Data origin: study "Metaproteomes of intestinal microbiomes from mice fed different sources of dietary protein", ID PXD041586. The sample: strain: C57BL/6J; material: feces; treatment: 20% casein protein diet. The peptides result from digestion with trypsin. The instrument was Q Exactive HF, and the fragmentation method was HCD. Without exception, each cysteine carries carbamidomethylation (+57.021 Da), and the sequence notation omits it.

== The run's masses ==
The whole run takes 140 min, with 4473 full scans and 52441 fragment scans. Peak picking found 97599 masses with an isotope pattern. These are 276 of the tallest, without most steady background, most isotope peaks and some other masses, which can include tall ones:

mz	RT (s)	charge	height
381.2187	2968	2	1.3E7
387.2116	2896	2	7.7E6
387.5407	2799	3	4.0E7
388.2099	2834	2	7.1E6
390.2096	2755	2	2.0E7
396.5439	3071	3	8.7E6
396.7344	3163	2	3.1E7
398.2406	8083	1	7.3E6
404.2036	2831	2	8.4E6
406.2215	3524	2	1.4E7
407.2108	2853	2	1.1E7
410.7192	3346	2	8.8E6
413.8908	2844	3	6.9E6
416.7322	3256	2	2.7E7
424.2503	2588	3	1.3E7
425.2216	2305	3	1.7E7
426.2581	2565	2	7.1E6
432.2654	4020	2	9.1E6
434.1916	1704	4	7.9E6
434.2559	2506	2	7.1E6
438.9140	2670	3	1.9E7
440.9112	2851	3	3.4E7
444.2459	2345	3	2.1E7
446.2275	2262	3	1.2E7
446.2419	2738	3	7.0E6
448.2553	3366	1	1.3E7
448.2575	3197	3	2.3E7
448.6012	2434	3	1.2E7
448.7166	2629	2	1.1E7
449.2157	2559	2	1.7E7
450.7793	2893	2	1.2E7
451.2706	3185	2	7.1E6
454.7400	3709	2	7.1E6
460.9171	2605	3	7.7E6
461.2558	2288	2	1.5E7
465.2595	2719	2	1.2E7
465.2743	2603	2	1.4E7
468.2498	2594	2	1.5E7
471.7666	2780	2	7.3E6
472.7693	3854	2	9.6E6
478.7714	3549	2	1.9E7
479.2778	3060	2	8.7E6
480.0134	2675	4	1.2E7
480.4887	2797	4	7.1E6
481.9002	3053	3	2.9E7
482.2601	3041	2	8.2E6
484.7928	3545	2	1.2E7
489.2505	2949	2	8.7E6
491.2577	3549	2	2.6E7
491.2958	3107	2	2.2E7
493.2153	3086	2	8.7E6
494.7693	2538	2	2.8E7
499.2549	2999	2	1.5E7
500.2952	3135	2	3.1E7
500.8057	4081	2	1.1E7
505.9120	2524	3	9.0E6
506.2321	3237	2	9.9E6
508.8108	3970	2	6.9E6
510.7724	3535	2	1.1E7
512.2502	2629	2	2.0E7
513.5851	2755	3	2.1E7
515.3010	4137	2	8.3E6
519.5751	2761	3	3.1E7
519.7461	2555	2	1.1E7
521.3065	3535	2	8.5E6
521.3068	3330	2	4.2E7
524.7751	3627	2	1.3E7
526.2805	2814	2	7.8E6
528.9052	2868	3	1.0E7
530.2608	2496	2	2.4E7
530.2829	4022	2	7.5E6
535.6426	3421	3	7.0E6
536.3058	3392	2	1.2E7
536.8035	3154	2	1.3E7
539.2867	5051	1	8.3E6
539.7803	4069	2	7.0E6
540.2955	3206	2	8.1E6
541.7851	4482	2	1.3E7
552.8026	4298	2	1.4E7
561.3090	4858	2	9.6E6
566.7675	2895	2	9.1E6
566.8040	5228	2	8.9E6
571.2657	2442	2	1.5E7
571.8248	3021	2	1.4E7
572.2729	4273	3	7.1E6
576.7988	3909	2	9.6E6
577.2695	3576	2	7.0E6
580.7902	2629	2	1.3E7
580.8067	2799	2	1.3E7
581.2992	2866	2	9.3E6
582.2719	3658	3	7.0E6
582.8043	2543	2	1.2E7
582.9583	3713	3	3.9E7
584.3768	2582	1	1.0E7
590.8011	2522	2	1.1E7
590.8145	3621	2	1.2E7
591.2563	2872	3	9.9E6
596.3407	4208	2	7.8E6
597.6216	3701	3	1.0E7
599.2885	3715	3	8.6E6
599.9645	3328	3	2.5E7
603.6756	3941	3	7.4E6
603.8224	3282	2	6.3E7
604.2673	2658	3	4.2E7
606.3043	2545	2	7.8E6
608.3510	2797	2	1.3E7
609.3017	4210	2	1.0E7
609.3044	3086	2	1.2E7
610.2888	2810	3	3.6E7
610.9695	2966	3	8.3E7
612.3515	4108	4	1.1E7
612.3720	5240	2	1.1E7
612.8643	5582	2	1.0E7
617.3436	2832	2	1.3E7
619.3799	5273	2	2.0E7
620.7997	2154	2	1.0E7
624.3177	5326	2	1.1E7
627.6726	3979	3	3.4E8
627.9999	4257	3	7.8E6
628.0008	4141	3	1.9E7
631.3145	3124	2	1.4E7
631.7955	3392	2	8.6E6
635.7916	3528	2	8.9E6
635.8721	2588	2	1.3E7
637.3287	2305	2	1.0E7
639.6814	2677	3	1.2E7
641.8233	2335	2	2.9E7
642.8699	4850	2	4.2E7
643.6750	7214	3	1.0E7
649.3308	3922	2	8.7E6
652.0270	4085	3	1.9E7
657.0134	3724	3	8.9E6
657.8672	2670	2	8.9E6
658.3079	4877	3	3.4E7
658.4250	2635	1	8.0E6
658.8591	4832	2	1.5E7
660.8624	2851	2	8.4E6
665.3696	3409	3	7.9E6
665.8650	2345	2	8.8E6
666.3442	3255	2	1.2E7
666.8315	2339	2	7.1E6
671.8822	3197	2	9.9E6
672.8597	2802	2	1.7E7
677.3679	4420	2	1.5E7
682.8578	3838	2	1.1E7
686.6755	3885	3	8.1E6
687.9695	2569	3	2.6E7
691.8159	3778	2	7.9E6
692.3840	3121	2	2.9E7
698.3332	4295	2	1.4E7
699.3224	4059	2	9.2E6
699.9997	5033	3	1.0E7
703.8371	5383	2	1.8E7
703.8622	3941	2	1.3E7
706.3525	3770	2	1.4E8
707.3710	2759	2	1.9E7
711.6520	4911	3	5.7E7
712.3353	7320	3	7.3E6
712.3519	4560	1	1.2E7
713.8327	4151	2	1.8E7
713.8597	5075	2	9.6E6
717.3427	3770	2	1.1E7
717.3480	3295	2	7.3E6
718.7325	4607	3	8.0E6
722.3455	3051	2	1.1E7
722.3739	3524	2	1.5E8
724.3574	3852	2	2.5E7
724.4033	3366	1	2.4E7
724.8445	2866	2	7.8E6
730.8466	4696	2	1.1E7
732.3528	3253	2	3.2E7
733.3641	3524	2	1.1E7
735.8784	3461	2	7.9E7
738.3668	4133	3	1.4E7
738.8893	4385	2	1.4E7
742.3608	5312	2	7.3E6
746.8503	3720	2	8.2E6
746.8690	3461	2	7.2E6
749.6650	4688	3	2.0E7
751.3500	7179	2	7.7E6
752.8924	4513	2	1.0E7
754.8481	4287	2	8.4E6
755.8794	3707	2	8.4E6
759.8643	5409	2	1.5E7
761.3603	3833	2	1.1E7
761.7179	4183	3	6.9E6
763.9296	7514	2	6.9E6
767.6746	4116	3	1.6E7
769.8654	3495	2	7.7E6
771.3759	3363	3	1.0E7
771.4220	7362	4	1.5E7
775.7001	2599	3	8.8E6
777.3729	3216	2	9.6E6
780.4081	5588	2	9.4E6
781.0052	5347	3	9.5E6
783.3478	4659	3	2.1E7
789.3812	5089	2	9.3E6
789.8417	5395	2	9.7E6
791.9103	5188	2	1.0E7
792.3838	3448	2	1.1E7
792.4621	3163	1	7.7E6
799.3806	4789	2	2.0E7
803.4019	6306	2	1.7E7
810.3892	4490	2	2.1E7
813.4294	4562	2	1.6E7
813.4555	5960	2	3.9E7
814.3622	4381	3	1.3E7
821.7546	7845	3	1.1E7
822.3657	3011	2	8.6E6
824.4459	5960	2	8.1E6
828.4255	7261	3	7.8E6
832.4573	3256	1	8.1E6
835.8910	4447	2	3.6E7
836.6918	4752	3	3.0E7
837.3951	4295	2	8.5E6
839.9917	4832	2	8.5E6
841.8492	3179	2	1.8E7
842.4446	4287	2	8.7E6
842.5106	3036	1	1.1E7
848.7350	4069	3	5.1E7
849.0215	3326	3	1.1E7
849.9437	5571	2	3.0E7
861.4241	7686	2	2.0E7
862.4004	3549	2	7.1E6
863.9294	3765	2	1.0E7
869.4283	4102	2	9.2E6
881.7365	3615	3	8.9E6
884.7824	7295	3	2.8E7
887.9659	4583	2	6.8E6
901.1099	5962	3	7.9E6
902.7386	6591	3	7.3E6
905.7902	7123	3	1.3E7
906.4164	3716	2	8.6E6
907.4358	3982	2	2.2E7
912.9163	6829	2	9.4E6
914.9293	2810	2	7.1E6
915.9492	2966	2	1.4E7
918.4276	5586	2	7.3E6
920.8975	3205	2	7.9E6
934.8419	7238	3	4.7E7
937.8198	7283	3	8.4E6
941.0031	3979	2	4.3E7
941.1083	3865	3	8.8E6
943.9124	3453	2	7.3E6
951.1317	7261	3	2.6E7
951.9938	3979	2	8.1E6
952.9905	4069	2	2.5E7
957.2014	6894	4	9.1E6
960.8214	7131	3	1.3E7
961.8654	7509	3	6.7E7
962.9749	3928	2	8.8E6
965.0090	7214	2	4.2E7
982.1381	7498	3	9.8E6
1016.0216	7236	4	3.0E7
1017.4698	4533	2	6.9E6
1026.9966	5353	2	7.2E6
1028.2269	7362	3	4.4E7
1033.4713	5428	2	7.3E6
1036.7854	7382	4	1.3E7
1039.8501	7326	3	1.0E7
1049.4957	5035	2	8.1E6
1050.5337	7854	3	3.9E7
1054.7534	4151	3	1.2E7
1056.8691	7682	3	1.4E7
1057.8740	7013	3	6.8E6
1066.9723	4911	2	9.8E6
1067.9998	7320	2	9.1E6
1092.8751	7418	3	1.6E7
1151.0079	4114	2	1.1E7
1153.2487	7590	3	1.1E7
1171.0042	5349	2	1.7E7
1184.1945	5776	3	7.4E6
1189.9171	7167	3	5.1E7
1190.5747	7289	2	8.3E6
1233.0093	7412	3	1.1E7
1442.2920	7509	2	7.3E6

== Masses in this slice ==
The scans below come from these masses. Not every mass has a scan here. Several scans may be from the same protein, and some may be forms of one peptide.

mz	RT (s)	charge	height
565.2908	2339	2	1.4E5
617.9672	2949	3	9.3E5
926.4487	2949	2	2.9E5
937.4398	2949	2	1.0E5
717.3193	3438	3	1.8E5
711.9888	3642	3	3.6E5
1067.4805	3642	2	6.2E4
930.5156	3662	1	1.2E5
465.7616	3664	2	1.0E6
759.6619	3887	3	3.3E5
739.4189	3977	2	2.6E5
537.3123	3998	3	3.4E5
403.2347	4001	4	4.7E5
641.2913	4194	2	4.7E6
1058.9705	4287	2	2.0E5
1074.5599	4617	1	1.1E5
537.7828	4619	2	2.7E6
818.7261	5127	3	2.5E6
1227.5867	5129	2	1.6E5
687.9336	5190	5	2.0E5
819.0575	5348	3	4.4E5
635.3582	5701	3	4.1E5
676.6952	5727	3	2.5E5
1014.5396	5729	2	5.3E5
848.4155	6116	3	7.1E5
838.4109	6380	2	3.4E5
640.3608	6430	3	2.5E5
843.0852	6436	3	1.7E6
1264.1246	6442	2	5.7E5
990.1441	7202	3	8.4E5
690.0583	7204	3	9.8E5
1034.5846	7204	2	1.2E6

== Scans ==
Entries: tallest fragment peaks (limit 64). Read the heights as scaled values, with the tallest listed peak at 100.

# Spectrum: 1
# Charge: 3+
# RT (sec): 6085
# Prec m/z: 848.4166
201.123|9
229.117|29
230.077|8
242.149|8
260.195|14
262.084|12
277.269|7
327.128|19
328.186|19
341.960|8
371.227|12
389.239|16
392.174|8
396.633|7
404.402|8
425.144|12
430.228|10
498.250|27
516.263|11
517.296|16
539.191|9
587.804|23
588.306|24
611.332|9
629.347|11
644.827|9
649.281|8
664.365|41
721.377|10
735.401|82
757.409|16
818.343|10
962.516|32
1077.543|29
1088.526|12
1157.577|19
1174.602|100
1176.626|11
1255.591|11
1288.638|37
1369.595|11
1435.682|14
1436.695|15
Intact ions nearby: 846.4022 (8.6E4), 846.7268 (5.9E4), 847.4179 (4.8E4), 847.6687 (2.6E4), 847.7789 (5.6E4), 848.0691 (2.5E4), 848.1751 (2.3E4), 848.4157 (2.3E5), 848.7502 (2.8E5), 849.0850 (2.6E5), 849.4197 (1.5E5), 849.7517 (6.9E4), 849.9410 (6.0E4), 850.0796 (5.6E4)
Proposed peptide: LDVSTLQSTYM[Oxidation]NPDNLAFQEIK [very strong, 99%]
Protein: Sucrase-isomaltase, intestinal (Mgam, A0A571BF69, Mus musculus)
What each peak is:
  1174.602 y_10
  735.401 y_6
  664.365 y_5
  1288.638 y_11
  962.516 y_8
  1077.543 y_9
  229.117 b_2
  498.250 b_5-H2O
  588.306 y_10²⁺ M+1
  587.804 y_10²⁺
  327.128 internal-NPD
  1157.577 y_10-NH3
  328.186 b_3
  389.239 y_3
  517.296 y_4
  757.409 b_7
  1436.695 y_12 M+1
  260.195 y_2
  1435.682 y_12
  262.084 internal-M[Oxidation]N
  371.227 y_3-H2O
  425.144 internal-YM[Oxidation]N
  1255.591 b_11
  516.263 b_5
  629.347 b_6
  430.228 internal-STLQ
  201.123 a_2
  644.827 y_11²⁺
  611.332 b_6-H2O
  230.077 internal-DN
  242.149 internal-LQ

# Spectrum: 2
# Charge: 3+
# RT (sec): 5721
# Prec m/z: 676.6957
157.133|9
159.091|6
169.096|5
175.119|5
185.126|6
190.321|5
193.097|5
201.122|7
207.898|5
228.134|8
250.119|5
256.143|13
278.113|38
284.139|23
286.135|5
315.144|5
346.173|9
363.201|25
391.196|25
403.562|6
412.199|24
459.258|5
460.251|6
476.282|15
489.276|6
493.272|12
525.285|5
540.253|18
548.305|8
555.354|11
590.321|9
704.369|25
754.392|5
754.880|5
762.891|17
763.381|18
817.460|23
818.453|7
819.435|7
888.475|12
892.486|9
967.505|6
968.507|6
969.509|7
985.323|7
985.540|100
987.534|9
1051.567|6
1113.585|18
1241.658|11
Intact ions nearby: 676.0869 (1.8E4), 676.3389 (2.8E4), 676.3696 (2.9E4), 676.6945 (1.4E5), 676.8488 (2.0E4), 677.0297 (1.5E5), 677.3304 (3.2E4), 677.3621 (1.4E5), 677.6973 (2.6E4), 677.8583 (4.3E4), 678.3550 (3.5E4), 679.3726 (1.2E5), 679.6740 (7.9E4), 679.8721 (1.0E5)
Proposed peptide: GGYILPWQQPALNTNLSR [very strong, 99%]
Protein: Sucrase-isomaltase, intestinal (Mgam, A0A571BF69, Mus musculus)
What each peak is:
  985.540 y_9
  278.113 b_3
  363.201 a_4
  704.369 y_6
  391.196 b_4
  412.199 internal-PWQ
  817.460 y_7
  284.139 internal-PW
  1113.585 y_10
  540.253 internal-PWQQ
  762.891 y_13²⁺
  256.143 internal-PW-CO
  888.475 y_8
  493.272 y_9²⁺
  1241.658 y_11
  590.321 y_5
  157.133 internal-AL-CO
  228.134 internal-LN
  548.305 y_10-H2O²⁺
  969.509 y_9-NH3 M+1
  819.435 y_14²⁺
  201.122 internal-LS
  489.276 y_4
  159.091 W immonium
  968.507 y_9-NH3
  185.126 internal-AL
  315.144 internal-WQ
  175.119 y_1
  754.392 y_13-NH3²⁺
  250.119 a_3
  169.096 internal-PA

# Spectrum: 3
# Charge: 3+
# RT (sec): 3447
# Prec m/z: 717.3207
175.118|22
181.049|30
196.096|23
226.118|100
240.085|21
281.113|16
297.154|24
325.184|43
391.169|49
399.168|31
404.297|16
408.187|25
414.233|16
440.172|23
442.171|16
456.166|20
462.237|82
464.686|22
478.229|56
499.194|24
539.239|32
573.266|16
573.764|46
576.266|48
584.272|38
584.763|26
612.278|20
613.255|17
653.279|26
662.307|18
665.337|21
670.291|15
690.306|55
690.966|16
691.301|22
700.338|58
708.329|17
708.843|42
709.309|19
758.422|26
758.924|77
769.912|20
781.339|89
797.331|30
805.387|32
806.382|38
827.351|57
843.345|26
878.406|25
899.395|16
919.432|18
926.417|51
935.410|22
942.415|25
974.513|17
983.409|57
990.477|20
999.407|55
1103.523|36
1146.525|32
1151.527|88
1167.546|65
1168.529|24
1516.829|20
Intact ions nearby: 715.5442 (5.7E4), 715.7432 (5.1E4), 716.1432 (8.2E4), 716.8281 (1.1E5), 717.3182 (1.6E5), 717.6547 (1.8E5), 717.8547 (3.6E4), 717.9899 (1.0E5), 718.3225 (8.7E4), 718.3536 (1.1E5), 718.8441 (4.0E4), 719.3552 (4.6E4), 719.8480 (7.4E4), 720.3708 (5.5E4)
Proposed peptide: HNGMVNQM[Oxidation]APQVSYDPSMK [very strong, 98%]
Protein: Sucrase-isomaltase, intestinal (Mgam, A0A571BF69, Mus musculus)
What each peak is:
  781.339 b_7
  1151.527 y_10
  462.237 y_4
  827.351 y_7
  478.229 internal-QVSY
  690.306 internal-PQVSYD
  999.407 b_9
  926.417 y_8
  391.169 b_7²⁺
  576.266 y_10²⁺
  325.184 internal-PQV
  539.239 b_5
  653.279 b_6
  297.154 internal-APQ
  440.172 b_4
  464.686 b_8²⁺
  935.410 b_9-CH4SO
  662.307 b_12²⁺

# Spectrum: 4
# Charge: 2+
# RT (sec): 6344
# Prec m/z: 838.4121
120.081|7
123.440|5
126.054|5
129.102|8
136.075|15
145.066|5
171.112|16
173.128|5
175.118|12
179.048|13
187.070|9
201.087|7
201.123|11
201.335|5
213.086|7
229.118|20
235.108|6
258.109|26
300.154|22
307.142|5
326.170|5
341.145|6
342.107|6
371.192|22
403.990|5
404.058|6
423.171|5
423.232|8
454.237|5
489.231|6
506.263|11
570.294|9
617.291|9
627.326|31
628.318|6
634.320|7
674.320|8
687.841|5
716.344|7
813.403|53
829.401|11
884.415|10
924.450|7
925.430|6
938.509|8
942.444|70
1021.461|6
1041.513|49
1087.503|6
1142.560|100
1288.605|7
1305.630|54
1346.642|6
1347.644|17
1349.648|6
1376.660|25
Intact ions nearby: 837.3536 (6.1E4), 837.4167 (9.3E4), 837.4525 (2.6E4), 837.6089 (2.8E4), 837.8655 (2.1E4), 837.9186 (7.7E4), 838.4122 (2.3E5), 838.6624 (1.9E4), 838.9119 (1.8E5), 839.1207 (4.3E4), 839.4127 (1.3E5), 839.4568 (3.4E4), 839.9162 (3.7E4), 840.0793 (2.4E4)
Proposed peptide: LGEAYTVEWGFFTR [very strong, 99%]
Protein: Sucrase-isomaltase, intestinal (Mgam, A0A571BF69, Mus musculus)
What each peak is:
  1142.560 y_9
  942.444 y_7
  1305.630 y_10
  813.403 y_6
  1041.513 y_8
  627.326 y_5
  258.109 internal-GEA
  1376.660 y_11
  300.154 b_3
  371.192 b_4
  229.118 internal-VE
  171.112 b_2
  136.075 Y immonium
  175.118 y_1
  829.401 parent-H2O²⁺
  201.123 internal-TV
  187.070 internal-GE
  617.291 b_6-H2O
  423.232 y_3
  201.087 internal-EA
  120.081 F immonium
  1288.605 y_10-NH3
  235.108 internal-AY
  173.128 internal-TV-CO

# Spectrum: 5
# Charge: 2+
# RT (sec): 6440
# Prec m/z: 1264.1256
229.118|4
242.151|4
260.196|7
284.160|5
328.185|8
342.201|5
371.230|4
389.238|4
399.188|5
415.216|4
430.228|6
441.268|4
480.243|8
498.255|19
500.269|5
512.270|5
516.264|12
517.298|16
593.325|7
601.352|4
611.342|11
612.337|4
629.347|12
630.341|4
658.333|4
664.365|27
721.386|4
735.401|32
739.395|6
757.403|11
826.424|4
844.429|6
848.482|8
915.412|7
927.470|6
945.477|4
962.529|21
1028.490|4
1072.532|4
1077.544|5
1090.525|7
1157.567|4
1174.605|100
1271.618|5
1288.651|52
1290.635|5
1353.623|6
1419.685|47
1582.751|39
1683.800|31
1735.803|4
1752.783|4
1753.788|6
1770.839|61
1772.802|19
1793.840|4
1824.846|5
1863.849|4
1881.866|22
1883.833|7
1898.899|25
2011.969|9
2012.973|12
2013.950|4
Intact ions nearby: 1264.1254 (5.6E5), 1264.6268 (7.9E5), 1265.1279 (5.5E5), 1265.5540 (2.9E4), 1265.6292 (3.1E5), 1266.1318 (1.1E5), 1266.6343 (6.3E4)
Relative to scan 1, this peptide measures about 15.99 Da lighter. Recurring here: scan 1's y_3, y_4, y_5, y_6, y_8, y_9, y_10 and y_11. Shifted by that mass: scan 1's y_12 to 1419.685.
Proposed peptide: LDVSTLQSTYMNPDNLAFQEIK [very strong, 99%]
Protein: Sucrase-isomaltase, intestinal (Mgam, A0A571BF69, Mus musculus)
What each peak is:
  1174.605 y_10
  1770.839 y_15
  1288.651 y_11
  1419.685 y_12
  1582.751 y_13
  735.401 y_6
  1683.800 y_14
  664.365 y_5
  1898.899 y_16
  1881.866 y_16-NH3
  962.529 y_8
  498.255 b_5-H2O
  517.298 y_4
  629.347 b_6
  2012.973 y_17 M+1
  516.264 b_5
  757.403 b_7
  611.342 b_6-H2O
  2011.969 y_17
  328.185 b_3
  848.482 y_7
  1090.525 b_10-H2O
  260.196 y_2
  927.470 b_9-H2O
  430.228 internal-STLQ
  1353.623 b_12
  1753.788 y_15-NH3
  844.429 b_8
  739.395 b_7-H2O
  500.269 y_4-NH3
  1077.544 y_9
  1271.618 y_11-NH3
  389.238 y_3
  371.230 y_3-H2O
  1157.567 y_10-NH3
  1863.849 b_17
  229.118 b_2
  601.352 a_6
  945.477 b_9
  826.424 b_8-H2O
  415.216 b_4

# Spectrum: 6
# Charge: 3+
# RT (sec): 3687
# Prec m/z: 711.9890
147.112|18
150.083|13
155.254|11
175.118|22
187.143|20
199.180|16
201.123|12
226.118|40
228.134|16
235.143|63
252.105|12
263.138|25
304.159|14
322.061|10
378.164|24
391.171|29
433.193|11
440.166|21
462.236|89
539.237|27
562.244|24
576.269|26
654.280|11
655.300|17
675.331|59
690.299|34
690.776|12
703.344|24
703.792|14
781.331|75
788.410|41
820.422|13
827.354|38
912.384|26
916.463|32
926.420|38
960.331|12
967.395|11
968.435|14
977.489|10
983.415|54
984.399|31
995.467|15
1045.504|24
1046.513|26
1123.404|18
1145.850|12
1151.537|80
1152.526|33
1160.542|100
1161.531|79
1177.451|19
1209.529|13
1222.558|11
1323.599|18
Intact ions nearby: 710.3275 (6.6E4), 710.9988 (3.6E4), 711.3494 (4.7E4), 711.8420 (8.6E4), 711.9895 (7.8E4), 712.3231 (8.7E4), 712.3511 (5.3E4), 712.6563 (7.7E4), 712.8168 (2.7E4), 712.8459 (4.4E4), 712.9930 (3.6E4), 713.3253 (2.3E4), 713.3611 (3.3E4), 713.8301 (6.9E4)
Compared with scan 3, this peptide measures about 16.00 Da lighter. The peaks in common include that scan's b_5, b_7, b_7²⁺, y_4, y_7, y_8, y_10 and y_10²⁺. Shifted by that mass: that scan's b_9 to 983.415.
Proposed peptide: HNGMVNQMAPQVSYDPSMK [very strong, 99%]
Protein: Sucrase-isomaltase, intestinal (Mgam, A0A571BF69, Mus musculus)
What each peak is:
  462.236 y_4
  1151.537 y_10
  781.331 b_7
  983.415 b_9
  926.420 y_8
  827.354 y_7
  690.299 internal-PQVSYD
  391.171 b_7²⁺
  539.237 b_5
  576.269 y_10²⁺
  912.384 b_8
  440.166 b_4
  147.112 y_1
  252.105 b_2
  1222.558 y_11

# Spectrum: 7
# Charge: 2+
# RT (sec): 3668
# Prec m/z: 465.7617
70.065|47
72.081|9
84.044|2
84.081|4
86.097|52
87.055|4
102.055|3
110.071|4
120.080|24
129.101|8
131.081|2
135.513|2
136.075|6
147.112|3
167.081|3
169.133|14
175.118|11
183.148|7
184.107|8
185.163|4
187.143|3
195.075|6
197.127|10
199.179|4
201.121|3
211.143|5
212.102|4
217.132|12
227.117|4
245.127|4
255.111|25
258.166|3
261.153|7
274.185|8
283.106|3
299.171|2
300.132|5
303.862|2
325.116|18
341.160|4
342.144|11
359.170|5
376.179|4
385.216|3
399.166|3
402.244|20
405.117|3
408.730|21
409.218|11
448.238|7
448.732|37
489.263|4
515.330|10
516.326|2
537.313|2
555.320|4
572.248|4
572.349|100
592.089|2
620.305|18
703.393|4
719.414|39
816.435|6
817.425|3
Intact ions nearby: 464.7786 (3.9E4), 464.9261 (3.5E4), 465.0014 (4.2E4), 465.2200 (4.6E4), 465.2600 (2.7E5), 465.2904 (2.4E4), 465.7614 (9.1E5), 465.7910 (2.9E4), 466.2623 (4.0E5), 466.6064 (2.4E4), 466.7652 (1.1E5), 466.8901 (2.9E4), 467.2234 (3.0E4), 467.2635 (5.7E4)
Proposed peptide: NPFGIQVR [very strong, 99%]
Protein: Sucrase-isomaltase, intestinal (Mgam, A0A571BF69, Mus musculus)
What each peak is:
  572.349 y_5
  86.097 L/I immonium
  70.065 P immonium
  719.414 y_6
  120.080 F immonium
  402.244 y_3
  217.132 internal-PF-CO
  175.118 y_1
  342.144 b_3-NH3
  515.330 y_4
  72.081 V immonium
  274.185 y_2
  184.107 a_2
  195.075 b_2-NH3
  359.170 b_3
  87.055 a_1
  212.102 b_2
  245.127 internal-PF
  555.320 y_5-NH3
  341.160 b_3-H2O
  258.166 y_4²⁺
  399.166 b_4-NH3
  385.216 y_3-NH3
  299.171 internal-GIQ
  84.044 Q-NH3 immonium

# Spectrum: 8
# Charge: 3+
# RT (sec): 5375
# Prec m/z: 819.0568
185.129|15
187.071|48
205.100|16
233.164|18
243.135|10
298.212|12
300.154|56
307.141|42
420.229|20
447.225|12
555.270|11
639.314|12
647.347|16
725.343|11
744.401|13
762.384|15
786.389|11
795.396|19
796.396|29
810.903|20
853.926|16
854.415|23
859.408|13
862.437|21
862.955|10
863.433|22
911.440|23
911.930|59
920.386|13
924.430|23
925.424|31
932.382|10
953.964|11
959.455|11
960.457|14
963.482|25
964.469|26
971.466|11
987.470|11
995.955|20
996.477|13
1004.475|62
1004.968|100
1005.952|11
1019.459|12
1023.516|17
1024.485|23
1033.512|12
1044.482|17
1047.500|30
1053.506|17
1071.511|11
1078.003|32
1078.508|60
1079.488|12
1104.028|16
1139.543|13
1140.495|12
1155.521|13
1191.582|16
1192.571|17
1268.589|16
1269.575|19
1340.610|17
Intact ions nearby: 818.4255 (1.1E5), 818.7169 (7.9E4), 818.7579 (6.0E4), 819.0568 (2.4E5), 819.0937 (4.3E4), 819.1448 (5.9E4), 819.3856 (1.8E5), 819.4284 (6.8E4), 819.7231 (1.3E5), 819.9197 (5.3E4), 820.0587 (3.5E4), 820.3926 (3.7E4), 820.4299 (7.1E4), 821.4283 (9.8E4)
Proposed peptide: GELFWDDGQSKDLTTN[Deamidated]NILCK [strong, 85%]; else GELFWDDGQSKDLTTNN[Deamidated]ILCK [very weak, 15%]
The peaks do not settle the modification site.
Protein: Sucrase-isomaltase, intestinal (Mgam, A0A571BF69, Mus musculus)
What each peak is (top candidate):
  1004.968 y_17²⁺
  1078.508 y_18²⁺
  911.930 y_16²⁺
  300.154 b_3
  187.071 b_2
  307.141 y_2
  964.469 y_8
  854.415 y_15²⁺
  863.433 y_7
  995.955 y_17-H2O²⁺
  420.229 y_3
  1192.571 y_10
  647.347 y_5
  762.384 y_6
  920.386 b_8
  447.225 b_4
  243.135 internal-EL

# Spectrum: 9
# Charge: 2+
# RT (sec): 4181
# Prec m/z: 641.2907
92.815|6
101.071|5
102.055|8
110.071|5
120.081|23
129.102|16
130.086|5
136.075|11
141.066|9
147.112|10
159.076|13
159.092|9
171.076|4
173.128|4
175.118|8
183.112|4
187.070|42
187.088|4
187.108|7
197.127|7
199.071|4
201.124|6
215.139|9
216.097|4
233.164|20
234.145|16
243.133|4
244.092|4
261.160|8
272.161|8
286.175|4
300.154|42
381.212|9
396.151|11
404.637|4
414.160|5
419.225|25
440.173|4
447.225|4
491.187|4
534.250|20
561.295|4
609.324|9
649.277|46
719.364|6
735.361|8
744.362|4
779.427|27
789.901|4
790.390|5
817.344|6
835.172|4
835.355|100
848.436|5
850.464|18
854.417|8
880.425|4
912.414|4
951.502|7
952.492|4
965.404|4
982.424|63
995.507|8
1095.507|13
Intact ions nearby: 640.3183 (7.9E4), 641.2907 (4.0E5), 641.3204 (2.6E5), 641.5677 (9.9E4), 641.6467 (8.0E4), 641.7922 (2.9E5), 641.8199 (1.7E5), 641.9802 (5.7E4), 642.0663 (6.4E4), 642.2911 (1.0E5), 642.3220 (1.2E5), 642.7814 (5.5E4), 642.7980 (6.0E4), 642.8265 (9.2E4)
Relative to scan 8, the neutral mass is about 1173.58 Da lighter. The peaks in common include scan 8's b_2, b_3 and b_4.
Proposed peptide: GELFWDDGQSK [very strong, 99%]
Protein: Sucrase-isomaltase, intestinal (Mgam, A0A571BF69, Mus musculus)
What each peak is:
  835.355 y_7
  982.424 y_8
  649.277 y_6
  187.070 b_2
  300.154 b_3
  419.225 y_4
  120.081 F immonium
  233.164 internal-LF-CO
  534.250 y_5
  129.102 y_1-H2O
  234.145 y_2
  159.076 a_2
  1095.507 y_9
  147.112 y_1
  159.092 W immonium
  215.139 internal-EL-CO
  102.055 E immonium
  272.161 a_3
  261.160 internal-LF
  817.344 y_7-H2O
  130.086 y_1-NH3
  101.071 Q immonium
  243.133 internal-EL
  965.404 y_8-NH3
  216.097 internal-QS
  447.225 b_4

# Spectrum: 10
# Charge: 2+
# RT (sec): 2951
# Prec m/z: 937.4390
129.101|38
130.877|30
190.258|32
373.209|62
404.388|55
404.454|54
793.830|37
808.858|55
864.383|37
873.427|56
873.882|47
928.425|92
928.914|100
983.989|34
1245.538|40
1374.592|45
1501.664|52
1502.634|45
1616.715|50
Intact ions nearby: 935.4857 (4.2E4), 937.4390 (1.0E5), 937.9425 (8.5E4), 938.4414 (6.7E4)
Proposed peptide: KEIEELYTNTEEPEK + a sodium ion in place of a proton (+21.982 Da) (site open) [weak, 40%]
Protein: Sucrase-isomaltase, intestinal (Mgam, A0A571BF69, Mus musculus), if the peptide is right
What each peak is:
  928.914 parent-NH3²⁺
  928.425 parent-H2O²⁺
  373.209 y_3
  808.858 y_13²⁺
  1501.664 b_12
  1616.715 y_13
  1374.592 y_11
  1245.538 y_10
  129.101 y_1-H2O
  864.383 b_14²⁺

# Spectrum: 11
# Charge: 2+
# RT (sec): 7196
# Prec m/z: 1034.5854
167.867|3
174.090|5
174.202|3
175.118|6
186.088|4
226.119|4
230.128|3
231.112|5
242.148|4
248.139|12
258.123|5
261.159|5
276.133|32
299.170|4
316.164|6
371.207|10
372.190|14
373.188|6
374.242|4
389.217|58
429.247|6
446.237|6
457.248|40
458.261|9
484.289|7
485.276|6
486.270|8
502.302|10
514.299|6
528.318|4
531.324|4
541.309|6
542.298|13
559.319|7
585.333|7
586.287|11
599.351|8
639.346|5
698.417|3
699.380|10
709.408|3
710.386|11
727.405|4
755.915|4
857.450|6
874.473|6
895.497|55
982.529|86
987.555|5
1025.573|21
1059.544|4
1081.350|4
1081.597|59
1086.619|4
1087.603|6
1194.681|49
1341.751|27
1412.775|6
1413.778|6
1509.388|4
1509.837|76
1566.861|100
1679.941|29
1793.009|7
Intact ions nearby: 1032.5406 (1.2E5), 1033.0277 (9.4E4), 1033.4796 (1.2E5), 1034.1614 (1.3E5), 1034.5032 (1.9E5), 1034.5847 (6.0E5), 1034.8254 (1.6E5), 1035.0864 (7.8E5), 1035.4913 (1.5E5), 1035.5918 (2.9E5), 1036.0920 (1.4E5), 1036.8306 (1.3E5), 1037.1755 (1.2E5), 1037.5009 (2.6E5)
Proposed peptide: QFLLGPAFLVSPVLEPNAR [very strong, 99%]
Protein: Sucrase-isomaltase, intestinal (Mgam, A0A571BF69, Mus musculus)
What each peak is:
  1566.861 y_15
  982.529 y_9
  1509.837 y_14
  1081.597 y_10
  389.217 b_3
  895.497 y_8
  1194.681 y_11
  457.248 y_4
  276.133 b_2
  1679.941 y_16
  1341.751 y_12
  1025.573 parent-H2O²⁺
  372.190 b_3-NH3
  542.298 b_5-NH3
  248.139 a_2
  586.287 y_5
  710.386 b_7-NH3
  699.380 y_6
  371.207 b_3-H2O
  502.302 b_4
  484.289 b_4-H2O
  559.319 b_5
  1793.009 y_17
  857.450 b_8-NH3
  373.188 internal-GPAF
  1413.778 y_13 M+1
  541.309 y_10²⁺
  485.276 b_4-NH3
  429.247 internal-PAFL
  1412.775 y_13
  874.473 b_8
  175.118 y_1
  316.164 internal-PAF
  987.555 b_9
  258.123 b_2-H2O
  639.346 b_6-NH3
  261.159 internal-FL
  186.088 internal-NA
  531.324 a_5
  528.318 internal-PAFLV
  1086.619 b_10
  226.119 internal-GPA
  727.405 b_7
  374.242 internal-FLL
  709.408 b_7-H2O

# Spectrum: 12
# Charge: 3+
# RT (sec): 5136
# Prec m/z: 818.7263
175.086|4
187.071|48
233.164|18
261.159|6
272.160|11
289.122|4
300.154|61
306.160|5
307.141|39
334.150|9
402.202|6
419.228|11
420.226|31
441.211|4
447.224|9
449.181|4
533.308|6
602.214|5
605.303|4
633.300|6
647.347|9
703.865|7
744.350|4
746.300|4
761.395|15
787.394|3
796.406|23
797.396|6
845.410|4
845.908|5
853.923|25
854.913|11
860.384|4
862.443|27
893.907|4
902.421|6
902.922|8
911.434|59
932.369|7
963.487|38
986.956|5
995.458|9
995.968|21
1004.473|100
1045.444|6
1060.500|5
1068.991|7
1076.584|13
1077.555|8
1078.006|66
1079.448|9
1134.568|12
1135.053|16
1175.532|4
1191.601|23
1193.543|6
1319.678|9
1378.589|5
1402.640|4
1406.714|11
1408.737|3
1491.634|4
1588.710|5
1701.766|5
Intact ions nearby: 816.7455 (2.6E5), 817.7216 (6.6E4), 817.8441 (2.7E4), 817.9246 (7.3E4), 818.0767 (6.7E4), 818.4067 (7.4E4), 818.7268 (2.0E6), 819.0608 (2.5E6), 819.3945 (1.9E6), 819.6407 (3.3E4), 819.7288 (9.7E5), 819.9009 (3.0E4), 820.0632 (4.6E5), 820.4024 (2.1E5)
Against scan 8, the neutral mass is about 0.99 Da lighter. The peaks in common include scan 8's b_2, b_3, b_4, y_2, y_3 and y_5. Shifted by that mass, divided by the ion's charge: that scan's y_6 to 761.395, y_7 to 862.443, y_8 to 963.487, y_10 to 1191.601, y_15²⁺ to 853.923.
Proposed peptide: GELFWDDGQSKDLTTNNILCK [very strong, 99%]
Protein: Sucrase-isomaltase, intestinal (Mgam, A0A571BF69, Mus musculus)
What each peak is:
  1004.473 y_17²⁺
  1078.006 y_18²⁺
  300.154 b_3
  911.434 y_16²⁺
  187.071 b_2
  307.141 y_2
  963.487 y_8
  420.226 y_3
  862.443 y_7
  853.923 y_15²⁺
  796.406 y_14²⁺
  1191.601 y_10
  995.968 y_17-NH3²⁺
  233.164 internal-LF-CO
  761.395 y_6
  1076.584 y_9
  272.160 a_3
  1406.714 y_12
  419.228 a_4
  447.224 b_4
  647.347 y_5
  995.458 y_17-H2O²⁺
  902.922 y_16-NH3²⁺
  703.865 y_12²⁺
  1068.991 y_18-H2O²⁺
  633.300 b_5
  261.159 internal-LF
  533.308 y_4
  902.421 y_16-H2O²⁺
  1378.589 b_12
  605.303 a_5
  449.181 internal-FWD
  845.410 y_7-NH3
  787.394 y_14-H2O²⁺

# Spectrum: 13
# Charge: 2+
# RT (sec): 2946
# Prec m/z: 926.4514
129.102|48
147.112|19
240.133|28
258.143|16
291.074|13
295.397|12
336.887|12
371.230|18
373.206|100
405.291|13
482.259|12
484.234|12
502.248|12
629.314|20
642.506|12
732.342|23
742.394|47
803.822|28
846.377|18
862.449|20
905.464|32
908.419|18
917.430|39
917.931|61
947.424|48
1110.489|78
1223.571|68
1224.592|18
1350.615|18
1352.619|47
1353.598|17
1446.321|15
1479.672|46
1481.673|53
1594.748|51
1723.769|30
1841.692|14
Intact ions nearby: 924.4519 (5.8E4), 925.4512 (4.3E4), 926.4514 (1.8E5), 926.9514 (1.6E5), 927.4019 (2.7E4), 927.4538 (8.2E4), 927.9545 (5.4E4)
Proposed peptide: KEIEELYTNTEEPEK [very strong, 99%]
Protein: Sucrase-isomaltase, intestinal (Mgam, A0A571BF69, Mus musculus)
What each peak is:
  373.206 y_3
  1110.489 y_9
  1223.571 y_10
  917.931 parent-NH3²⁺
  1481.673 y_12
  1594.748 y_13
  129.102 y_1-H2O
  947.424 y_8
  1352.619 y_11
  742.394 b_6
  1479.672 b_12
  917.430 parent-H2O²⁺
  905.464 b_7
  1723.769 y_14
  240.133 b_2-H2O
  732.342 y_6
  629.314 b_5
  147.112 y_1
  371.230 b_3
  1350.615 b_11
  846.377 y_7
  258.143 b_2
  484.234 y_4-H2O
  502.248 y_4
  482.259 b_4-H2O

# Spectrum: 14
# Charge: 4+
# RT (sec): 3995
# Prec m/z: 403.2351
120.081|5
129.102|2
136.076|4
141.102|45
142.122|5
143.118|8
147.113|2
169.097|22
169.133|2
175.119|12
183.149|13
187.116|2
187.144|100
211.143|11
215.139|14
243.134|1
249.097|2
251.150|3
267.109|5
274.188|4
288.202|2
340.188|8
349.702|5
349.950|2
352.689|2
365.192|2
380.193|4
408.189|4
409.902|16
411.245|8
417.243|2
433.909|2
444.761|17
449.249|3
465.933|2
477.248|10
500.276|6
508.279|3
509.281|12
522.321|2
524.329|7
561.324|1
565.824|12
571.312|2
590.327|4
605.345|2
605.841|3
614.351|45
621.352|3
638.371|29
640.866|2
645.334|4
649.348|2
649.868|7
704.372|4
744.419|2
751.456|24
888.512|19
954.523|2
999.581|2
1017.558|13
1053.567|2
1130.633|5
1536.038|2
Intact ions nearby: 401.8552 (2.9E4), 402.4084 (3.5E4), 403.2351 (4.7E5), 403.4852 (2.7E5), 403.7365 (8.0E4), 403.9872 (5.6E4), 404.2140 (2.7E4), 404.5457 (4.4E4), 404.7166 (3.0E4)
Proposed peptide: TLPAPLEHINLHVR [very strong, 99%]
Protein: Sucrase-isomaltase, intestinal (Mgam, A0A571BF69, Mus musculus)
What each peak is:
  187.144 a_2
  141.102 internal-PA-CO
  614.351 y_10²⁺
  638.371 y_5
  751.456 y_6
  169.097 internal-PA
  888.512 y_7
  444.761 y_7²⁺
  409.902 y_10³⁺
  215.139 b_2
  1017.558 y_8
  183.149 internal-LP-CO
  565.824 y_9²⁺
  509.281 y_8²⁺
  175.119 y_1
  211.143 internal-LP
  477.248 internal-PLEH
  411.245 y_3
  340.188 internal-PLE
  524.329 y_4
  649.868 y_11²⁺
  500.276 y_8-H2O²⁺
  267.109 internal-EH
  349.702 y_12⁴⁺
  1130.633 y_9
  704.372 internal-PLEHIN
  274.188 y_2
  380.193 internal-LEH
  590.327 internal-PLEHI
  645.334 internal-PAPLEH
  508.279 internal-PAPLE
  605.841 y_10-NH3²⁺
  251.150 internal-HI
  249.097 internal-EH-H2O
  465.933 y_12³⁺
  605.345 y_10-H2O²⁺
  365.192 internal-HIN
  640.866 y_11-H2O²⁺
  349.950 y_12⁴⁺ M+1
  243.134 internal-LE

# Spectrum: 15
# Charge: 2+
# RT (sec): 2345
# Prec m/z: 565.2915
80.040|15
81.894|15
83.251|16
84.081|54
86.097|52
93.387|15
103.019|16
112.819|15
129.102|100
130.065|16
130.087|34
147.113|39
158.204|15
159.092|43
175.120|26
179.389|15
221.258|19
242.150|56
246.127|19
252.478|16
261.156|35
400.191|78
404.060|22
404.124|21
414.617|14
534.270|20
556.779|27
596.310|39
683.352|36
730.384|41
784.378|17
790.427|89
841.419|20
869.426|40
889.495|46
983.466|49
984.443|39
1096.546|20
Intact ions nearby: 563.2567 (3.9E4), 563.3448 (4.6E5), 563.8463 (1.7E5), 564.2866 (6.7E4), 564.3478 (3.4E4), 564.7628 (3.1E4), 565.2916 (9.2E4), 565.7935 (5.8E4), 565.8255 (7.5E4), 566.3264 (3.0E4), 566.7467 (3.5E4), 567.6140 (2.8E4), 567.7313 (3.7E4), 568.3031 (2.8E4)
Proposed peptide: RQDPVSWNK [very strong, 98%]
Protein: Sucrase-isomaltase, intestinal (Mgam, A0A571BF69, Mus musculus)
What each peak is:
  129.102 y_1-H2O
  400.191 b_3
  84.081 K-NH3 immonium
  983.466 b_8
  159.092 W immonium
  730.384 y_6
  869.426 b_7
  147.113 y_1
  596.310 b_5
  683.352 b_6
  261.156 y_2
  130.087 y_1-NH3
  556.779 parent-NH3²⁺
  534.270 y_4

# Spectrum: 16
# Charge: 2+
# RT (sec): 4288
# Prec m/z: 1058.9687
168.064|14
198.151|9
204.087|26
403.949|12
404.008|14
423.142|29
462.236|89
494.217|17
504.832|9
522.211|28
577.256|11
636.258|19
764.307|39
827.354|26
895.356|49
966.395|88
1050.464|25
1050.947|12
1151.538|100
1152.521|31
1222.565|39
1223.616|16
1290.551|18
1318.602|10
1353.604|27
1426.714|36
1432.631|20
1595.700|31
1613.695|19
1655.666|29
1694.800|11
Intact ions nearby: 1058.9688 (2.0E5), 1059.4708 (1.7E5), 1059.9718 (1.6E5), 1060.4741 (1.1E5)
Compared with scan 6, this peptide measures about 17.02 Da lighter. Shared peaks include that scan's y_4, y_7, y_10 and y_11. Shifted by that mass: scan 6's b_4 to 423.142, b_5 to 522.211, b_7 to 764.307, b_8 to 895.356, b_9 to 966.395.
Proposed peptide: HN[Ammonia-loss]GMVNQMAPQVSYDPSMK [moderate, 70%]
Protein: Sucrase-isomaltase, intestinal (Mgam, A0A571BF69, Mus musculus), if the peptide is right
What each peak is:
  1151.538 y_10
  462.236 y_4
  966.395 b_9
  895.356 b_8
  1222.565 y_11
  764.307 b_7
  1595.700 y_14
  423.142 b_4
  1655.666 b_15
  522.211 b_5
  1353.604 y_12
  827.354 y_7
  1050.464 parent-NH3²⁺
  636.258 b_6
  1290.551 b_12
  494.217 a_5
  1694.800 y_15
  577.256 y_5

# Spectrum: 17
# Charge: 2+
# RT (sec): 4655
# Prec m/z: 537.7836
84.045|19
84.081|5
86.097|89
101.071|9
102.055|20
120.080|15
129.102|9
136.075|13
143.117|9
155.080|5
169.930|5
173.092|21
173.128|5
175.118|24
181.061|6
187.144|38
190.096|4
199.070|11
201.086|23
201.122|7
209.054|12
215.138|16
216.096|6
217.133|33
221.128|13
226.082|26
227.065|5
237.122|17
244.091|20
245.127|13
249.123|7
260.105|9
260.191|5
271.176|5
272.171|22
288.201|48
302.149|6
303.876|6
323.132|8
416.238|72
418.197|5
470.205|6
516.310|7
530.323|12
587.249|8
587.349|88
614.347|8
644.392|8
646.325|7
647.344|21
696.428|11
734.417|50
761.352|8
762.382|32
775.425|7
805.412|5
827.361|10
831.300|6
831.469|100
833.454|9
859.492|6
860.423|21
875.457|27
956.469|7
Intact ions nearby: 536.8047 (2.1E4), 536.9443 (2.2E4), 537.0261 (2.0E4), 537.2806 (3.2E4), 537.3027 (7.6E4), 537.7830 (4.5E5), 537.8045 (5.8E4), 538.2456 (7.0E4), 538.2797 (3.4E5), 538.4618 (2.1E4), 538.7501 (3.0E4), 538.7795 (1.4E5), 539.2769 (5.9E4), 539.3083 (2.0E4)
Proposed peptide: ENPFGIEIR [very strong, 99%]
Protein: Sucrase-isomaltase, intestinal (Mgam, A0A571BF69, Mus musculus)
What each peak is:
  831.469 y_7
  86.097 L/I immonium
  587.349 y_5
  416.238 y_7²⁺
  734.417 y_6
  288.201 y_2
  217.133 internal-PF-CO
  226.082 b_2-H2O
  175.118 y_1
  102.055 a_1
  244.091 b_2
  84.045 E-H2O immonium
  120.080 F immonium
  245.127 internal-PF
  530.323 y_4
  323.132 b_3-H2O
  470.205 b_4-H2O
  216.096 a_2
  302.149 internal-PFG
  271.176 y_2-NH3
  227.065 b_2-NH3

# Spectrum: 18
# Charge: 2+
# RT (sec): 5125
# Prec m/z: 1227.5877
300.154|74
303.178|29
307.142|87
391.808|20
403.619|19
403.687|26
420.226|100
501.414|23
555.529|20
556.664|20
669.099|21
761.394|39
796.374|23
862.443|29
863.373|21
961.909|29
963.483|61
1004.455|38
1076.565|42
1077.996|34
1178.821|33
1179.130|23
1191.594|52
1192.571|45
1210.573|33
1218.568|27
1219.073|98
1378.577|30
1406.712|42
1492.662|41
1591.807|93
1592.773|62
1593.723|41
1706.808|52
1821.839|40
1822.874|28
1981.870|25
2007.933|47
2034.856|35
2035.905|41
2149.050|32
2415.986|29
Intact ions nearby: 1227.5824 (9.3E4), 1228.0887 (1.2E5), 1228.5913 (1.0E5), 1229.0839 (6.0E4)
Same neutral mass as scan 12, at another charge and at about the same time. Shared peaks include scan 12's y_6, y_7, y_8, y_9, y_10, y_12, y_17²⁺ and y_18²⁺.
Proposed peptide: GELFWDDGQSKDLTTNNILCK [very strong, 99%]
Protein: Sucrase-isomaltase, intestinal (Mgam, A0A571BF69, Mus musculus)
What each peak is:
  420.226 y_3
  1219.073 parent-NH3²⁺
  1591.807 y_14
  307.142 y_2
  300.154 b_3
  963.483 y_8
  1706.808 y_15
  1191.594 y_10
  2007.933 y_17
  1076.565 y_9
  1406.712 y_12
  1821.839 y_16
  761.394 y_6
  1004.455 y_17²⁺
  1077.996 y_18²⁺
  1378.577 b_12
  862.443 y_7
  1218.568 parent-H2O²⁺

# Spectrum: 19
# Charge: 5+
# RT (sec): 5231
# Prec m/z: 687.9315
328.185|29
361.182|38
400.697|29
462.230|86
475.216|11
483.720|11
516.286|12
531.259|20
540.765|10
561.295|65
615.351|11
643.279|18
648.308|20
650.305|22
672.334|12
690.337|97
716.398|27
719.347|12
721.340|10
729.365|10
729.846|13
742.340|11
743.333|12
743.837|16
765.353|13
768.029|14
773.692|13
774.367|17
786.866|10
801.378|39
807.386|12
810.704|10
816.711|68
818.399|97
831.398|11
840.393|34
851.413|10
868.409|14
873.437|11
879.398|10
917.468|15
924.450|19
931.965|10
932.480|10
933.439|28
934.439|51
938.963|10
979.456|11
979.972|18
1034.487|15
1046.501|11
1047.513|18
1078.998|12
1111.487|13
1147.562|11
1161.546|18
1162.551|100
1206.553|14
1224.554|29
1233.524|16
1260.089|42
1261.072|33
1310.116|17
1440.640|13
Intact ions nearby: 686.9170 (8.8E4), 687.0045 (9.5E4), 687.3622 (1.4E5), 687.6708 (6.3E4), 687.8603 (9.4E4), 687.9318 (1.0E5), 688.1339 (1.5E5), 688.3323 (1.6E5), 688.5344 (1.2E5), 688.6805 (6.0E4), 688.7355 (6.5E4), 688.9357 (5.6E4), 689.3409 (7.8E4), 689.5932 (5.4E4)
Proposed peptide: VQHYDVHSLYGWSQTRPTYEAVQEVTGER [very strong, 99%]
Protein: Sucrase-isomaltase, intestinal (Mgam, A0A571BF69, Mus musculus)
What each peak is:
  690.337 y_6
  818.399 y_7
  462.230 y_4
  816.711 b_20³⁺
  561.295 y_5
  1260.089 b_21²⁺
  801.378 y_7-NH3
  361.182 y_3
  840.393 b_21³⁺
  400.697 y_7-H2O²⁺
  1224.554 b_20²⁺
  650.305 b_11²⁺
  531.259 b_9-H2O²⁺
  643.279 b_5
  743.837 b_12²⁺ M+1
  917.468 y_8
  773.692 b_19³⁺
  672.334 y_6-H2O
  719.347 b_18³⁺
  743.333 b_12²⁺
  483.720 b_8²⁺
  742.340 b_6
  475.216 b_8-NH3²⁺
  979.456 b_16²⁺
  879.398 b_7
  851.413 a_7
  786.866 b_13²⁺
  932.480 y_16²⁺

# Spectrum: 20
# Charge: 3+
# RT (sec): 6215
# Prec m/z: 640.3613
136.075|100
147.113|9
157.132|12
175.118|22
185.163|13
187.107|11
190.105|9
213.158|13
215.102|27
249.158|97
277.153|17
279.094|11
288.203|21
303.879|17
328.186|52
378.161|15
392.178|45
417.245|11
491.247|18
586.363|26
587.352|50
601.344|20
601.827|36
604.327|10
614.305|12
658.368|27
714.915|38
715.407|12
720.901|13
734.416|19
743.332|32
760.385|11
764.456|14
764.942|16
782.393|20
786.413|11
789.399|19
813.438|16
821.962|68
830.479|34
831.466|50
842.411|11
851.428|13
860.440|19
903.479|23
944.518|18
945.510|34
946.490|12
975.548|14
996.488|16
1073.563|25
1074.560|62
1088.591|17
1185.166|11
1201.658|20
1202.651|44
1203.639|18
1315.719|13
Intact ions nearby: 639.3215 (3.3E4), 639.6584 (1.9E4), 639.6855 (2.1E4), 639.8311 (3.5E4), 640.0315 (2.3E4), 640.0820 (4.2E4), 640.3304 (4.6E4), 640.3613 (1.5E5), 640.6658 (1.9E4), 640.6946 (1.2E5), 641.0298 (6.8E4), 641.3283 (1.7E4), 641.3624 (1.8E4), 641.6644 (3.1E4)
Compared with scan 17, the neutral mass is about 844.51 Da heavier. The peaks in common include scan 17's y_1, y_2, y_5, y_6 and y_7. Moved by the same mass: that scan's b_2 to 1088.591 (b_9 here).
Proposed peptide: LYDVLIKENPFGIEIR [very strong, 99%]
Protein: Sucrase-isomaltase, intestinal (Mgam, A0A571BF69, Mus musculus)
What each peak is:
  136.075 Y immonium
  249.158 a_2
  821.962 y_14²⁺
  1074.560 y_9
  328.186 internal-DVL
  587.352 y_5
  831.466 y_7
  392.178 b_3
  1202.651 y_10
  714.915 y_12²⁺
  601.827 y_10²⁺
  945.510 y_8
  215.102 internal-DV
  658.368 y_11²⁺
  903.479 y_15²⁺
  175.118 y_1
  288.203 y_2
  734.416 y_6
  491.247 b_4
  1088.591 b_9
  277.153 b_2
  813.438 y_14-NH3²⁺
  378.161 internal-YDV
  764.456 y_13²⁺
  1315.719 y_11
  213.158 internal-VL
  185.163 internal-VL-CO
  417.245 y_3
  279.094 internal-YD
  187.107 internal-DV-CO
  604.327 b_5

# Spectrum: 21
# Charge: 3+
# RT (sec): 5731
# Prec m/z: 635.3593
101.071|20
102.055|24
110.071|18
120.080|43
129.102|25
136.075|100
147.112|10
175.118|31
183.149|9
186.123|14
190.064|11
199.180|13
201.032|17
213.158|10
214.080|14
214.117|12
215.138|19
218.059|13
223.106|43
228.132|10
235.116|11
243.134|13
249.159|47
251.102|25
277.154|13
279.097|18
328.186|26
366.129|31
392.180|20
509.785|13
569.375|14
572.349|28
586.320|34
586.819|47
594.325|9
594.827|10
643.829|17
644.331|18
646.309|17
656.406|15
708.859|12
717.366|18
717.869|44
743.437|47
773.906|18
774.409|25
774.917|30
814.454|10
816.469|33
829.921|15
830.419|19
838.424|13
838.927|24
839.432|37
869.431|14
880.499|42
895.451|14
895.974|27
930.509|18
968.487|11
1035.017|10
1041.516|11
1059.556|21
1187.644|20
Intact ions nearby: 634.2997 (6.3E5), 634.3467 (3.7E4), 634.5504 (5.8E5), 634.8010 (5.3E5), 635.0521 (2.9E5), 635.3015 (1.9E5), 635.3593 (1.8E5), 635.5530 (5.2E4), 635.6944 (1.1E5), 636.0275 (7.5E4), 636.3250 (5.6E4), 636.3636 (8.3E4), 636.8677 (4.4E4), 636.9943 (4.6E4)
Proposed peptide: LYDVLIKENPFGIQVR [very strong, 99%]
Protein: Sucrase-isomaltase, intestinal (Mgam, A0A571BF69, Mus musculus)
What each peak is:
  136.075 Y immonium
  249.159 a_2
  120.080 F immonium
  586.320 b_5-H2O
  816.469 y_7
  175.118 y_1
  572.349 y_5
  328.186 internal-DVL
  102.055 E immonium
  1059.556 y_9
  392.180 b_3
  101.071 Q immonium
  1187.644 y_10
  930.509 y_8
  277.154 b_2
  814.454 y_14²⁺
  594.827 y_10²⁺ M+1
  594.325 y_10²⁺
Another precursor seems to contribute: GCSYDYIEIFDGPHHSSPLIAR, 4+, precursor 634.30. Ions: b_2 218.059, y_5 569.375, y_6 656.406, y_7 743.437, y_8 880.499

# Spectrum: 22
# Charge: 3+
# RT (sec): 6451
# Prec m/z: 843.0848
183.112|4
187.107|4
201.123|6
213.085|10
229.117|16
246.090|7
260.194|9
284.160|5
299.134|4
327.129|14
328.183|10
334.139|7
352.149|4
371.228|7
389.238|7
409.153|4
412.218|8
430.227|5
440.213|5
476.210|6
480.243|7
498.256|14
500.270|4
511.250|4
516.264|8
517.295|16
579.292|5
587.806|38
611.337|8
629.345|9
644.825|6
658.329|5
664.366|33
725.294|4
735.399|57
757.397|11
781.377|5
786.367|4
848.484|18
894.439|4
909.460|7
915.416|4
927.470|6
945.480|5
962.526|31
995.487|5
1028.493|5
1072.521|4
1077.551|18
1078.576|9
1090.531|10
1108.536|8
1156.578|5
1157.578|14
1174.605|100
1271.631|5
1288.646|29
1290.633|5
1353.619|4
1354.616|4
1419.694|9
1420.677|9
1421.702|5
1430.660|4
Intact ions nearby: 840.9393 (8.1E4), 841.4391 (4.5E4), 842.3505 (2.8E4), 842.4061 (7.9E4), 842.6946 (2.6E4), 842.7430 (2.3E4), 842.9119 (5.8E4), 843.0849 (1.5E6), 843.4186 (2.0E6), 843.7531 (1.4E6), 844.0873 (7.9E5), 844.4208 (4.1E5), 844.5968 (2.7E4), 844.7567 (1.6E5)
Same neutral mass as scan 5, at another charge and at about the same time. Recurring here: scan 5's y_5, y_6, y_7, y_8, y_9, y_10, y_11 and y_12.
Proposed peptide: LDVSTLQSTYMNPDNLAFQEIK [very strong, 99%]
Protein: Sucrase-isomaltase, intestinal (Mgam, A0A571BF69, Mus musculus)
What each peak is:
  1174.605 y_10
  735.399 y_6
  587.806 y_10²⁺
  664.366 y_5
  962.526 y_8
  1288.646 y_11
  848.484 y_7
  1077.551 y_9
  229.117 b_2
  517.295 y_4
  1157.578 y_10-NH3
  327.129 internal-NPD
  498.256 b_5-H2O
  757.397 b_7
  328.183 b_3
  1090.531 b_10-H2O
  213.085 internal-PD
  1419.694 y_12
  260.194 y_2
  629.345 b_6
  516.264 b_5
  611.337 b_6-H2O
  1108.536 b_10
  371.228 y_3-H2O
  389.238 y_3
  246.090 internal-MN
  334.139 internal-STY-H2O
  476.210 internal-AFQE
  927.470 b_9-H2O
  644.825 y_11²⁺
  201.123 a_2
  579.292 y_10-NH3²⁺
  945.480 b_9
  440.213 internal-PDNL
  1271.631 y_11-NH3
  430.227 internal-STLQ
  500.270 y_4-NH3
  352.149 internal-STY
  187.107 internal-VS
  409.153 internal-YMN
  511.250 internal-PDNLA
  1354.616 b_12 M+1
  1353.619 b_12

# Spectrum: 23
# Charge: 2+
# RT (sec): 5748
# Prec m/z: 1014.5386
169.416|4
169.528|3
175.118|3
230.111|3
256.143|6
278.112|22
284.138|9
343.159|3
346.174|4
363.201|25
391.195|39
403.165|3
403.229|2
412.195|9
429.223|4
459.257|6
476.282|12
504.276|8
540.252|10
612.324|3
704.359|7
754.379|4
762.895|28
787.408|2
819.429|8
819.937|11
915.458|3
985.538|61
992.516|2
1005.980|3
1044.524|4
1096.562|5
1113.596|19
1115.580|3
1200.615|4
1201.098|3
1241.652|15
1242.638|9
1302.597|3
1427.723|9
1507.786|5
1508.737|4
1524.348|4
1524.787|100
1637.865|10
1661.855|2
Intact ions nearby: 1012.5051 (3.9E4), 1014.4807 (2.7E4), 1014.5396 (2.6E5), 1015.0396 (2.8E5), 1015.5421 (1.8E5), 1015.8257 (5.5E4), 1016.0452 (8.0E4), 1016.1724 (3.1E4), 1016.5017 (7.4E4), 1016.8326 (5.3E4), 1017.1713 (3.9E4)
The same neutral mass as scan 2, at another charge and at about the same time. The peaks in common include scan 2's b_4, y_1, y_6, y_9, y_10, y_11, y_13²⁺ and y_14²⁺.
Proposed peptide: GGYILPWQQPALNTNLSR [very strong, 99%]
Protein: Sucrase-isomaltase, intestinal (Mgam, A0A571BF69, Mus musculus)
What each peak is:
  1524.787 y_13
  985.538 y_9
  391.195 b_4
  762.895 y_13²⁺
  363.201 a_4
  278.112 b_3
  1113.596 y_10
  1241.652 y_11
  476.282 a_5
  819.937 y_14²⁺ M+1
  540.252 internal-PWQQ
  1637.865 y_14
  412.195 internal-PWQ
  284.138 internal-PW
  1427.723 y_12
  504.276 b_5
  819.429 y_14²⁺
  704.359 y_6
  256.143 internal-PW-CO
  1096.562 y_10-NH3
  754.379 y_13-NH3²⁺
  612.324 y_11-H2O²⁺
  175.118 y_1
  915.458 b_8
  787.408 b_7

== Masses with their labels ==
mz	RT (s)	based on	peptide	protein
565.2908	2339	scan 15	RQDPVSWNK	Mgam
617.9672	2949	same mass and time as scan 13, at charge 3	KEIEELYTNTEEPEK	Mgam
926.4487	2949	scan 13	KEIEELYTNTEEPEK	Mgam
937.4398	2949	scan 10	KEIEELYTNTEEPEK, carrying a sodium ion in place of a proton (+21.982 Da) at an undetermined site (only a guess)	Mgam, if the peptide is right
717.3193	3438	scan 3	HNGMVNQM[Oxidation]APQVSYDPSMK	Mgam
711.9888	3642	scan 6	HNGMVNQMAPQVSYDPSMK	Mgam
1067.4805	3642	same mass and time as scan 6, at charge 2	HNGMVNQMAPQVSYDPSMK	Mgam
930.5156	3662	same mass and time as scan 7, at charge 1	NPFGIQVR	Mgam
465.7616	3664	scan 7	NPFGIQVR	Mgam
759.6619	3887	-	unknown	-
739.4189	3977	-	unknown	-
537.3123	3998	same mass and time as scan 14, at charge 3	TLPAPLEHINLHVR	Mgam
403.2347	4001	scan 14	TLPAPLEHINLHVR	Mgam
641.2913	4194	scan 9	GELFWDDGQSK	Mgam
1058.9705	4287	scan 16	HN[Ammonia-loss]GMVNQMAPQVSYDPSMK (uncertain)	Mgam, if the peptide is right
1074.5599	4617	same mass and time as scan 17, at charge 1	ENPFGIEIR	Mgam
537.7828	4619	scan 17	ENPFGIEIR	Mgam
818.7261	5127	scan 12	GELFWDDGQSKDLTTNNILCK	Mgam
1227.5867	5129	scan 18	GELFWDDGQSKDLTTNNILCK	Mgam
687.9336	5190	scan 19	VQHYDVHSLYGWSQTRPTYEAVQEVTGER	Mgam
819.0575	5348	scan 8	GELFWDDGQSKDLTTN[Deamidated]NILCK (site uncertain)	Mgam
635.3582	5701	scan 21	LYDVLIKENPFGIQVR	Mgam
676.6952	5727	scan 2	GGYILPWQQPALNTNLSR	Mgam
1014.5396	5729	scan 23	GGYILPWQQPALNTNLSR	Mgam
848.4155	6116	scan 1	LDVSTLQSTYM[Oxidation]NPDNLAFQEIK	Mgam
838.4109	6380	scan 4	LGEAYTVEWGFFTR	Mgam
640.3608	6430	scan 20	LYDVLIKENPFGIEIR	Mgam
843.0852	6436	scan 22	LDVSTLQSTYMNPDNLAFQEIK	Mgam
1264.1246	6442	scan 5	LDVSTLQSTYMNPDNLAFQEIK	Mgam
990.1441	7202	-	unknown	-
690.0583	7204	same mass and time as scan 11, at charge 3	QFLLGPAFLVSPVLEPNAR	Mgam
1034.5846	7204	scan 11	QFLLGPAFLVSPVLEPNAR	Mgam

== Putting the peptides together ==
- Scans 1, 2, 3, 4, 5, 6, 7, 8, 9, 11, 12, 13, 14, 15, 17, 18, 19, 20, 21, 22 and 23: 15 peptides of Sucrase-isomaltase, intestinal (Mgam, A0A571BF69, Mus musculus). These scans cover residues 1627-1645, 1672-1703, 1721-1731, 1815-1828, 1951-1966, 2265-2279, 2345-2373, 2460-2468, 2617-2637, 2645-2666, 2680-2698 and 2845-2860 of its 3616 residues. Scans 10 and 16 may belong here too.